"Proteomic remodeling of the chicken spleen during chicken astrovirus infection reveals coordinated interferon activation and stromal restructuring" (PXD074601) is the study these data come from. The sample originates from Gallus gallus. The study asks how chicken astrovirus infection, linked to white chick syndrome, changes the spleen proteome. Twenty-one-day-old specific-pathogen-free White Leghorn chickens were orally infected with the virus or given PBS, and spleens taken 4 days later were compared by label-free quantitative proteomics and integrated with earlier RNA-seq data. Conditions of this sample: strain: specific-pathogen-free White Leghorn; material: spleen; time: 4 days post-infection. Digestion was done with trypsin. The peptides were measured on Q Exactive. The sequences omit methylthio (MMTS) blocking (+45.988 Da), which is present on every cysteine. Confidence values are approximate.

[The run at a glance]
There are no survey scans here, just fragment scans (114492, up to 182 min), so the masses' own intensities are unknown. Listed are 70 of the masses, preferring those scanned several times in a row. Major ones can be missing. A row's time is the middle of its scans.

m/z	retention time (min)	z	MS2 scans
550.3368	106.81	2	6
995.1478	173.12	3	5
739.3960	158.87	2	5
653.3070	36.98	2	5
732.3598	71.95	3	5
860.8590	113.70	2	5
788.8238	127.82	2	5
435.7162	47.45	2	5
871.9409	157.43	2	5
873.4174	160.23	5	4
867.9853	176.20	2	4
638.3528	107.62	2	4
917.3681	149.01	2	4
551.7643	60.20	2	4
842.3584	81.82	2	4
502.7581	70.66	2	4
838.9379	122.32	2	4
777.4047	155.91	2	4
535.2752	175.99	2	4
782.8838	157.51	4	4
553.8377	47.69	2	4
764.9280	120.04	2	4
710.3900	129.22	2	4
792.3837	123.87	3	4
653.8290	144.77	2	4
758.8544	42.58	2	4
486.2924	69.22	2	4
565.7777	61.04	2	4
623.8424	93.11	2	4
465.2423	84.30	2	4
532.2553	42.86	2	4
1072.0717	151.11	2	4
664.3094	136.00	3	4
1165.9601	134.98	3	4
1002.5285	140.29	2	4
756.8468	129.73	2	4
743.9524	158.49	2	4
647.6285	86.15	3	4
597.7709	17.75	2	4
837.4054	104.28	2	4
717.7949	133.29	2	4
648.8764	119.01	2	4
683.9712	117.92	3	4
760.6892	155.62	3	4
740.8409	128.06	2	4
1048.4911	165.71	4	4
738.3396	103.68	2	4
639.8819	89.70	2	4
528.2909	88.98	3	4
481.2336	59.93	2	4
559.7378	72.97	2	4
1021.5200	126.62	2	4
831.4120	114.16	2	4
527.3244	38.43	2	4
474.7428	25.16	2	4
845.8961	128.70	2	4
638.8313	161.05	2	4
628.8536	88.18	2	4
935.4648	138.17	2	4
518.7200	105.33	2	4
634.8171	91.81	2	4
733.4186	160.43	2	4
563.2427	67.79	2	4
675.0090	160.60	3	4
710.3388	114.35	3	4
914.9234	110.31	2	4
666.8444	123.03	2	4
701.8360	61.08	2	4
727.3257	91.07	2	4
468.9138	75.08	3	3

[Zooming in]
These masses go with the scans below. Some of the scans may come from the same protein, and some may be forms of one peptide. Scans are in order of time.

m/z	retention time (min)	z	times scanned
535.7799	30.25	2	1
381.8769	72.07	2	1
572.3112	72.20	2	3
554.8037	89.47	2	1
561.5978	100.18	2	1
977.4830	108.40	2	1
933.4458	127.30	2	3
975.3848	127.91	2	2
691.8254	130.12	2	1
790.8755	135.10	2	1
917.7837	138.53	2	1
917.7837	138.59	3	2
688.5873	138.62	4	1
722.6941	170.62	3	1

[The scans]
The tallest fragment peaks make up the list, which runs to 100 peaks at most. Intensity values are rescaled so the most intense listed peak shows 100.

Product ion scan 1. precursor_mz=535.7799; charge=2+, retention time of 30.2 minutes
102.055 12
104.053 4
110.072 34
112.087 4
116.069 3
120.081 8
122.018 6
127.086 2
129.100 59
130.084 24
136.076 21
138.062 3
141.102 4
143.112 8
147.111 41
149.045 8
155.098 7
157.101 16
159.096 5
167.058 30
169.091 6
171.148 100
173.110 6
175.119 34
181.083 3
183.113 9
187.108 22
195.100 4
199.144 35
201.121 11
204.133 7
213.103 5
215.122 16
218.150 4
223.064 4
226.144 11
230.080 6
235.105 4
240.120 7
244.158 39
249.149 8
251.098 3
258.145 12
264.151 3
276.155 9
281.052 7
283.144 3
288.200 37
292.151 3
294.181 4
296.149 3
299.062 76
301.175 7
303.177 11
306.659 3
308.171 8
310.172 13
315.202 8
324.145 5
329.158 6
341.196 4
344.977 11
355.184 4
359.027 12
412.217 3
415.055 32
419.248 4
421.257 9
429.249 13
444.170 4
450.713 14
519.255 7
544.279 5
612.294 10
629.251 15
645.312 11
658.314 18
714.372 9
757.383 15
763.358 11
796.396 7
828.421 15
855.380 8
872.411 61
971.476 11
Assignment: VVDVNDNAPK (prob. 95%)
Labelled peaks:
171.15  a2
872.41  y8
147.11  y1
199.14  b2
658.31  y6
757.38  y7
429.25  y4
971.48  y9
855.38  y8-NH3
315.20  y3
544.28  y5
444.17  int DVND
412.22  y4-NH3

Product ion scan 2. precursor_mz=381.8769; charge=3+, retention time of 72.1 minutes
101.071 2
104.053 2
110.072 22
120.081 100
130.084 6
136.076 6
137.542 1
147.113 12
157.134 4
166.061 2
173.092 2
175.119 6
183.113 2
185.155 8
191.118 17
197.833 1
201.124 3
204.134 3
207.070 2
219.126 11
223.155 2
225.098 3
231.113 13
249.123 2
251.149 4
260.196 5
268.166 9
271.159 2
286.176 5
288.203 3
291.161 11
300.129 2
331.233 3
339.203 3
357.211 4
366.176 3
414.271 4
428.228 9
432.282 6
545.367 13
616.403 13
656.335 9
Assignment: QFVLDLHSGK (prob. 99%)
Labelled peaks:
120.08  immonium F
110.07  immonium H
147.11  y1
291.16  y3
656.34  y6
428.23  y4
130.08  y1-NH3
251.15  int LH
225.10  int HS
366.18  int DLH
204.13  y2
271.16  y5^2
223.16  int LH-CO
101.07  a1

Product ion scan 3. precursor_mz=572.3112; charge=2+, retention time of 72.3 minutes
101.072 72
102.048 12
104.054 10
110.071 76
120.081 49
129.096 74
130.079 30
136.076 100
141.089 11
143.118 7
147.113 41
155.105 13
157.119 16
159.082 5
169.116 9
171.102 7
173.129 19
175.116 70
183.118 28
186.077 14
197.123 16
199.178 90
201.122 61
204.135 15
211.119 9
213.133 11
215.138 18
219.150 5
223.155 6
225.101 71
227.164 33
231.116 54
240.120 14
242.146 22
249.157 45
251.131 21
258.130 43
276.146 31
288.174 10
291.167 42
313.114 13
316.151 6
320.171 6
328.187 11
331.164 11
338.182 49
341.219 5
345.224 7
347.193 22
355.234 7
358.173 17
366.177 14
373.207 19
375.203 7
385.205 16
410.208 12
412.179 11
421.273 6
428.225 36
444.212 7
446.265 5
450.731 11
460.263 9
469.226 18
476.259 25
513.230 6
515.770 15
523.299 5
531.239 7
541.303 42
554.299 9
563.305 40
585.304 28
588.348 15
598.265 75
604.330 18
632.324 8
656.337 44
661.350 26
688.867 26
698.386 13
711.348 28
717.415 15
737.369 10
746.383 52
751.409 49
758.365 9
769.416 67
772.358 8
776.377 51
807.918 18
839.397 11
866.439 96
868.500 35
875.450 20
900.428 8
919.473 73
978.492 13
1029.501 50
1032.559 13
The same neutral mass as scan 2, at another charge and at about the same time. Shared peaks include scan 2's y1, y2, y3, y4 and y6.
Assignment: QFVLDLHSGK (prob. 99%)
Labelled peaks:
110.07  immonium H
101.07  a1
769.42  y7
751.41  y7-H2O
120.08  immonium F
338.18  int LHS
656.34  y6
291.17  y3
147.11  y1
563.31  parent-H2O^2
428.23  y4
585.30  b5-H2O
358.17  b3-NH3
204.14  y2
366.18  int DLH
698.39  b6-H2O
328.19  int VLD
375.20  b3
320.17  int LHS-H2O
523.30  y5-H2O

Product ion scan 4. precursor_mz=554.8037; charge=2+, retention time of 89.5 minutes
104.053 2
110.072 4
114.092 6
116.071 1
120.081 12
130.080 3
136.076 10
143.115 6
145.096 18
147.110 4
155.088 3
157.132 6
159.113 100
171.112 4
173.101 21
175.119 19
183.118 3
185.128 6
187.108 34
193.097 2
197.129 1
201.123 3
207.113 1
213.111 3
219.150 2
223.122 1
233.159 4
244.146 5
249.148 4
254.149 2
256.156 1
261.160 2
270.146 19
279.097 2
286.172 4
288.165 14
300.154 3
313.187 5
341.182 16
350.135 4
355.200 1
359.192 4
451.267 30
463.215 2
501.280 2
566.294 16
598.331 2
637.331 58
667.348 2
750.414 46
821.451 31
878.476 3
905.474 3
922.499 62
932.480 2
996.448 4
Assignment: SVTAIADYIR (prob. 99%)
Labelled peaks:
159.11  a2
922.50  y8
637.33  y5
750.41  y6
187.11  b2
821.45  y7
451.27  y3
175.12  y1
270.15  b3-H2O
566.29  y4
341.18  b4-H2O
136.08  immonium Y
157.13  int AI-CO
185.13  int AI
359.19  b4
350.14  int ADY
905.47  y8-NH3
201.12  int VT
300.15  int IAD
463.22  int IADY
279.10  int DY

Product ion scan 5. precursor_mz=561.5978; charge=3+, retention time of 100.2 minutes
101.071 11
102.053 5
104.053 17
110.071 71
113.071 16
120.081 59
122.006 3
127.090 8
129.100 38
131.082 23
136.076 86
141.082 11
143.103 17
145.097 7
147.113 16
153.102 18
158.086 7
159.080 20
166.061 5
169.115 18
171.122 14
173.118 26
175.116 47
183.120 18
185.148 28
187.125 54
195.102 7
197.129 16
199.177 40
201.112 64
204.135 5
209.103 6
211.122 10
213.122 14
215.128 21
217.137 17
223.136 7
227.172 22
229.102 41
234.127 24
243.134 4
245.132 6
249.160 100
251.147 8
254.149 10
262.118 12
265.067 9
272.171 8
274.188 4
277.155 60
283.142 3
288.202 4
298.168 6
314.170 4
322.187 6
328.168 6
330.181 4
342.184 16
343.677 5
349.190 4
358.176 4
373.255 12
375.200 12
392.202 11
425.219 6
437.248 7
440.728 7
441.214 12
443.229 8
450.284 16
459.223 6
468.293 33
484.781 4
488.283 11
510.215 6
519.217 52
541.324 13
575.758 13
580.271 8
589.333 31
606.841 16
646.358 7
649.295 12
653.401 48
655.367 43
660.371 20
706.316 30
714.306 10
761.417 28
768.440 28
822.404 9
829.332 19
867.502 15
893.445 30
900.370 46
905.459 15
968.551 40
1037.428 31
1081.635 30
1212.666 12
Assignment: GTINFLHADCDKFR (prob. 99%)
Labelled peaks:
110.07  immonium H
120.08  immonium F
519.22  y8^2
175.12  y1
900.37  y7
1037.43  y8
706.32  y11^2
131.08  a2
829.33  y6
450.28  y3
575.76  y9^2
649.30  y10^2
375.20  int INF
488.28  int INFL
714.31  y5
254.15  b3-H2O
646.36  b6
322.19  y2
510.22  y8-H2O^2

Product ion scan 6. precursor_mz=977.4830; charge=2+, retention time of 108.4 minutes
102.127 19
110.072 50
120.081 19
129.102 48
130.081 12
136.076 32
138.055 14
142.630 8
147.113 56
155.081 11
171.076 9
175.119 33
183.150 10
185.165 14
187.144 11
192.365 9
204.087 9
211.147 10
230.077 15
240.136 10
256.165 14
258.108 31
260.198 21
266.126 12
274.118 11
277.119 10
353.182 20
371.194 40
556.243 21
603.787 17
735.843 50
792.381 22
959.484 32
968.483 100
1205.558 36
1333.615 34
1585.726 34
Assignment: EQLLHQMDEVNDELLK (prob. 90%)
Labelled peaks:
968.48  parent-H2O^2
147.11  y1
735.84  y12^2
110.07  immonium H
129.10  y1-H2O
371.19  b3
1205.56  y10
1333.62  y11
258.11  b2
792.38  y13^2
260.20  y2
353.18  b3-H2O
603.79  b10-NH3^2
230.08  int ND
266.13  int HQ

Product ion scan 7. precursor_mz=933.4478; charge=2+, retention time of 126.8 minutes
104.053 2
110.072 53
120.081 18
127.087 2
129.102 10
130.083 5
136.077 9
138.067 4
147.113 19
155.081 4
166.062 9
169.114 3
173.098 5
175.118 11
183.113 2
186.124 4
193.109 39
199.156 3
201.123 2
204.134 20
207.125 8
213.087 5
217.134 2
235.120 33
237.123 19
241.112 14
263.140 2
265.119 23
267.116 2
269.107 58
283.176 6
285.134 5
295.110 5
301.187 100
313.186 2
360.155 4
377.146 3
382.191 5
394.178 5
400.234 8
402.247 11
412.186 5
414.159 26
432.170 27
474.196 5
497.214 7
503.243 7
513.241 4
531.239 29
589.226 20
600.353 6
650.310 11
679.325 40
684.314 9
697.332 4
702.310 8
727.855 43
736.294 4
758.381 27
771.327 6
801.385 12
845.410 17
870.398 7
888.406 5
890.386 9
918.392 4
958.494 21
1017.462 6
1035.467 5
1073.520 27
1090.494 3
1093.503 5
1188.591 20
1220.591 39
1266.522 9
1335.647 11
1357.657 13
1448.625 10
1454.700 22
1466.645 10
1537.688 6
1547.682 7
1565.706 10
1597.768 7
Assignment: HMYVFPDFNDLSVPGK (prob. 99%)
Labelled peaks:
301.19  y3
269.11  b2
110.07  immonium H
531.24  b4
432.17  b3
1073.52  y10-H2O
414.16  b3-H2O
958.49  y9-H2O
589.23  int PDFND
204.13  y2
1188.59  y11
147.11  y1
120.08  immonium F
241.11  a2
1335.65  y12
129.10  y1-H2O
1565.71  b13
1466.65  b12
1448.63  b12-H2O
1266.52  b10
890.39  b7
136.08  immonium Y
702.31  int PDFNDL
503.24  a4
283.18  y3-H2O
295.11  int MY
474.20  int PDFN
213.09  int PD
394.18  int MYV
186.12  y2-H2O
360.16  int FPD
155.08  int PG
377.15  int DFN
267.12  int MY-CO
201.12  int LS
104.05  immonium M
263.14  int YV
183.11  int LS-H2O
127.09  int PG-CO

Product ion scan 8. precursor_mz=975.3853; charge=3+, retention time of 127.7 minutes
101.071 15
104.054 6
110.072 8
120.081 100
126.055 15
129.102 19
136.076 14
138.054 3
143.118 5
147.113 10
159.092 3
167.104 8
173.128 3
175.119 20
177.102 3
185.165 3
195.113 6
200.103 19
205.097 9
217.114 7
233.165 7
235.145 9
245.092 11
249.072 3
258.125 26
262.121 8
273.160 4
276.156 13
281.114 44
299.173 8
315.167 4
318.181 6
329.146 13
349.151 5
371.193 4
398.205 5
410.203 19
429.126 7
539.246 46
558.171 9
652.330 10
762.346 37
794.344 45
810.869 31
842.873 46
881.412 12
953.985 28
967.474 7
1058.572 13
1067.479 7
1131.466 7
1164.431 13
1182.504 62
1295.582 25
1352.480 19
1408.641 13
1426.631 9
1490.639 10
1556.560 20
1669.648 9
Assignment: not identified

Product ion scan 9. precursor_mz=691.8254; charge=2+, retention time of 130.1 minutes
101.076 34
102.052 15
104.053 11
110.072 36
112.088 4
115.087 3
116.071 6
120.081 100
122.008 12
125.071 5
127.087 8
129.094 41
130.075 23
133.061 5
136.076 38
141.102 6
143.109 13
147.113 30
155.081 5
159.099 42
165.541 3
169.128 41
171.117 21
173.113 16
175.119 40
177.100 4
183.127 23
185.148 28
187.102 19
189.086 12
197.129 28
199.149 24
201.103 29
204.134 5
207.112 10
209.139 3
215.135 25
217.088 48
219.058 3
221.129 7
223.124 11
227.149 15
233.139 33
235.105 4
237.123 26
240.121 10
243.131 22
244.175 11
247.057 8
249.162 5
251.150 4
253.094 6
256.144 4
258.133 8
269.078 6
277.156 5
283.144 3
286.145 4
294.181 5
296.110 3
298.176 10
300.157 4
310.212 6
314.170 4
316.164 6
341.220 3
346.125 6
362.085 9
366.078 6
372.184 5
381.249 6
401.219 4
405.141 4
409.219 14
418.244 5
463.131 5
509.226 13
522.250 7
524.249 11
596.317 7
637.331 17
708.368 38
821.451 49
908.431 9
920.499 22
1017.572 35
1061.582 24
Assignment: TDCPVIAIDSFR (prob. 99%)
Labelled peaks:
120.08  immonium F
821.45  y7
175.12  y1
708.37  y6
1017.57  y9
637.33  y5
409.22  y3
189.09  a2
524.25  y4
362.09  int DCP
381.25  int PVIA
310.21  int PVI
346.13  int CPV
366.08  b3
463.13  b4
112.09  immonium R-NH3
300.16  int AID

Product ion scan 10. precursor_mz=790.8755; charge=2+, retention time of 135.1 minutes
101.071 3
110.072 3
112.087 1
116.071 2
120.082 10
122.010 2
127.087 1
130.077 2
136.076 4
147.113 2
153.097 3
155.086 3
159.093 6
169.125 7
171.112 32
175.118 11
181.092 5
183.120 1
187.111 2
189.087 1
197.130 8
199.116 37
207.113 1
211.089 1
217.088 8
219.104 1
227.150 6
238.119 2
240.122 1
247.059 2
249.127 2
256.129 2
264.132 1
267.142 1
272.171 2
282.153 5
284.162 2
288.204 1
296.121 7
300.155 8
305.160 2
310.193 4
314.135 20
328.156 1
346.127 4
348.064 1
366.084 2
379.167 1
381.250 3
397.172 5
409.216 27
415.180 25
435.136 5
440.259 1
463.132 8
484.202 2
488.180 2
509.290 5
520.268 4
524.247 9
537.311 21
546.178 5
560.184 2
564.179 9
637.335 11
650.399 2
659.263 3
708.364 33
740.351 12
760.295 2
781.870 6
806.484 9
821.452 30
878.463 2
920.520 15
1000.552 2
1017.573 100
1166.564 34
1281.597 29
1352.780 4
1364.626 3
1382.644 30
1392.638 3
Against scan 9, this peptide measures about 198.10 Da heavier. Shared peaks include scan 9's y1, y3, y4, y5, y6, y7 and y9. Shifted by that mass: scan 9's b3 to 564.18 (b5 here).
Assignment: TPTDCPVIAIDSFR (prob. 99%)
Labelled peaks:
1017.57  y9
1166.56  y10
708.36  y6
171.11  a2
1382.64  y12
821.45  y7
1281.60  y11
409.22  y3
415.18  b4
314.14  int PTD
920.52  y8
740.35  y13^2
637.34  y5
175.12  y1
120.08  immonium F
564.18  b5
524.25  y4
463.13  int PTDC
300.16  b3
197.13  int PV
781.87  parent-H2O^2
397.17  b4-H2O
509.29  y9^2
346.13  int CPV
381.25  int PVIA
1364.63  y12-H2O
560.18  int PTDCP
760.30  b7
1000.55  y9-NH3
247.06  int CP
305.16  y2-NH3
112.09  immonium R-NH3
Likely also present: LLGQFTLVGIPPAPR/2 at m/z 789.97, with y2 272.17, y4 440.26, y5 537.31, y6 650.40, y8 806.48

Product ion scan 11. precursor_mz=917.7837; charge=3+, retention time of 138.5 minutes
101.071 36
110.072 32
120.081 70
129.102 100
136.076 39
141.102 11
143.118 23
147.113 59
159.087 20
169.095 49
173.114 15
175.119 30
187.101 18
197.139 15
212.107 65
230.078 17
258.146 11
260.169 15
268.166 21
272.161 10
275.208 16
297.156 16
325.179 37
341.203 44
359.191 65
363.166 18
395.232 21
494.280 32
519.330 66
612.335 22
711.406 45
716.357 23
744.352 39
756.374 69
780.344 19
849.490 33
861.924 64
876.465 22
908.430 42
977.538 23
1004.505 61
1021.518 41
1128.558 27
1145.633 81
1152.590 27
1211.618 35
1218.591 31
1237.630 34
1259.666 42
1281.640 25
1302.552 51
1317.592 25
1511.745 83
Assignment: FSQMLHPIFEEASNVIKEEYPDK (prob. 90%)
Labelled peaks:
129.10  y1-H2O
120.08  immonium F
359.19  y3
1004.51  y17^2
147.11  y1
908.43  y7
1021.52  y8
136.08  immonium Y
744.35  b6
101.07  immonium Q
110.07  immonium H
716.36  a6
780.34  y6
363.17  b3

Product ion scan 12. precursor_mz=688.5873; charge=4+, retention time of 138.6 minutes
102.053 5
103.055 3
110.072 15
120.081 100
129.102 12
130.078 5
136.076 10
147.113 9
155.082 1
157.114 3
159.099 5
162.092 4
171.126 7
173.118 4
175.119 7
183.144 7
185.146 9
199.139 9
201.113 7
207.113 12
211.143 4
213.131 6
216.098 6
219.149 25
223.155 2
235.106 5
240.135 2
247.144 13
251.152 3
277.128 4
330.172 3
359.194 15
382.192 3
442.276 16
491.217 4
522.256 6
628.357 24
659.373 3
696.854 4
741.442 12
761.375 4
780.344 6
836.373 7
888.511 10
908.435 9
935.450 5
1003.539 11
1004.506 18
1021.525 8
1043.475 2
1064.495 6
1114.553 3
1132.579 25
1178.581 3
The same neutral mass as scan 11, in a different charge state and at about the same time. Shared peaks include that scan's y1, y3, y6, y7, y8 and y17^2.
Assignment: FSQMLHPIFEEASNVIKEEYPDK (prob. 90%)
Labelled peaks:
120.08  immonium F
1004.51  y17^2
110.07  immonium H
359.19  y3
207.11  a2
129.10  y1-H2O
136.08  immonium Y
908.44  y7
147.11  y1
1021.53  y8
522.26  y4
216.10  int SQ
780.34  y6
235.11  b2
761.38  y13^2
696.85  y12^2
211.14  int PI
382.19  int MLH
251.15  int LH
223.16  int LH-CO

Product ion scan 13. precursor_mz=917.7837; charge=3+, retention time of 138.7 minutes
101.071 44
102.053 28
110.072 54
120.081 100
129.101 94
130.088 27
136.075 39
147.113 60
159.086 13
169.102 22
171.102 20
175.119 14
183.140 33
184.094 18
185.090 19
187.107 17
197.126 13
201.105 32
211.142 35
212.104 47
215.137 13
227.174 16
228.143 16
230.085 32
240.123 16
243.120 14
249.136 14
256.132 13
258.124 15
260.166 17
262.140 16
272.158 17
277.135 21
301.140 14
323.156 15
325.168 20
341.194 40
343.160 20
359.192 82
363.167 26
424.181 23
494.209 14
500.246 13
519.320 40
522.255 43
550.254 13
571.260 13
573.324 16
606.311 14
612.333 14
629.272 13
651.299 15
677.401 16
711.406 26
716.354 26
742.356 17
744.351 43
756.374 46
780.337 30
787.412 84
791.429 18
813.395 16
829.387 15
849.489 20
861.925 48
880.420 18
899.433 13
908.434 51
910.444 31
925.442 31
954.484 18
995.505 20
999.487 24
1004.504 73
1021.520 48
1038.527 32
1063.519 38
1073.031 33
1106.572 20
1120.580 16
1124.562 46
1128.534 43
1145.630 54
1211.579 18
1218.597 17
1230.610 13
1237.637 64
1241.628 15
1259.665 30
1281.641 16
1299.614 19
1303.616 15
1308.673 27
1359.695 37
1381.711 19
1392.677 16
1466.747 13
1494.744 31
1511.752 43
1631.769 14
Same precursor as scan 11 and at about the same time. The peaks in common include that scan's b3, b6, y1, y3, y6, y7, y8 and y17^2.
Assignment: FSQMLHPIFEEASNVIKEEYPDK (prob. 99%)
Labelled peaks:
120.08  immonium F
129.10  y1-H2O
359.19  y3
1004.50  y17^2
147.11  y1
110.07  immonium H
908.43  y7
1021.52  y8
101.07  immonium Q
744.35  b6
522.26  y4
136.08  immonium Y
1073.03  y18^2
780.34  y6
130.09  y1-NH3
716.35  a6
363.17  b3
995.51  y17-H2O^2
954.48  b8
262.14  y2
1120.58  y9
651.30  y5
494.21  b4
1631.77  b14
899.43  y15^2
1230.61  b10
550.25  int KEEY

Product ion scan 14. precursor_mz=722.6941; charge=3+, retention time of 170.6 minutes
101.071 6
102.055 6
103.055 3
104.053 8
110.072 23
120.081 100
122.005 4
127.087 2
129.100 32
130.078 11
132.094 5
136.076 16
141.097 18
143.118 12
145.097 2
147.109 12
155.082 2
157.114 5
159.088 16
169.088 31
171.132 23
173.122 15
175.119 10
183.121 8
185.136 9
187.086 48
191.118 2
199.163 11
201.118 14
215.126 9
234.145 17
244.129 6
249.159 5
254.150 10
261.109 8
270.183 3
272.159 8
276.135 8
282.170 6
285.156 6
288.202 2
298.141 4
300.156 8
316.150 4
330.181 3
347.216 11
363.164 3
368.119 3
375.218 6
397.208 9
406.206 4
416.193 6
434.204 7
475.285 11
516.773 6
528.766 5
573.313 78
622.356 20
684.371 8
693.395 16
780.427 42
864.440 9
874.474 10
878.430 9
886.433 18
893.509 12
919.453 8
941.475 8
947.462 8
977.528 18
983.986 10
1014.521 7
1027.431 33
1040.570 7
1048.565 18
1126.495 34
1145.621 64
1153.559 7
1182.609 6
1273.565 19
Assignment: VANILHDDCVFLSAFGAISK (prob. 99%)
Labelled peaks:
120.08  immonium F
780.43  y8
1126.50  b10
1027.43  b9
110.07  immonium H
622.36  y6
1273.57  b11
234.15  y2
693.40  y7
893.51  y9
143.12  a2
475.29  y5
254.15  int LSA-H2O
878.43  b8
941.48  y17^2
272.16  int LSA
276.14  int AFG
1040.57  y10
285.16  b3
368.12  int HDD
363.16  int SAFG

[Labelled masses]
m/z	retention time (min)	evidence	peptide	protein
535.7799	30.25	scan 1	VVDVNDNAPK	CDH11
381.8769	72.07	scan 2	QFVLDLHSGK	ERP44
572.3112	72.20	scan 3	QFVLDLHSGK	ERP44
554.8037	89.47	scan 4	SVTAIADYIR	ERP44
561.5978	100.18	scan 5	GTINFLHADCDKFR	ERP44
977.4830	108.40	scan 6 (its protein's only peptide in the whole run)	EQLLHQMDEVNDELLK	EPS8L2 (rests on one peptide)
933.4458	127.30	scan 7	HMYVFPDFNDLSVPGK	ERP44
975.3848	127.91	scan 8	unassigned	-
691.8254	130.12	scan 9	TDCPVIAIDSFR	ERP44
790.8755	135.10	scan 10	TPTDCPVIAIDSFR	ERP44
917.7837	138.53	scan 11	FSQMLHPIFEEASNVIKEEYPDK	ERP44
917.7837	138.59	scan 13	FSQMLHPIFEEASNVIKEEYPDK	ERP44
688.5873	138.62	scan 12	FSQMLHPIFEEASNVIKEEYPDK	ERP44
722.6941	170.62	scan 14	VANILHDDCVFLSAFGAISK	ERP44

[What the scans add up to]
- Scans 2, 3, 4, 5, 7, 9, 10, 11, 12, 13 and 14: 8 peptides of Endoplasmic reticulum resident protein 44 (ERP44, A0A8V0XZJ3). These scans cover residues 59-81, 127-136, 180-199, 291-304, 313-342 and 345-354 of its 405 residues.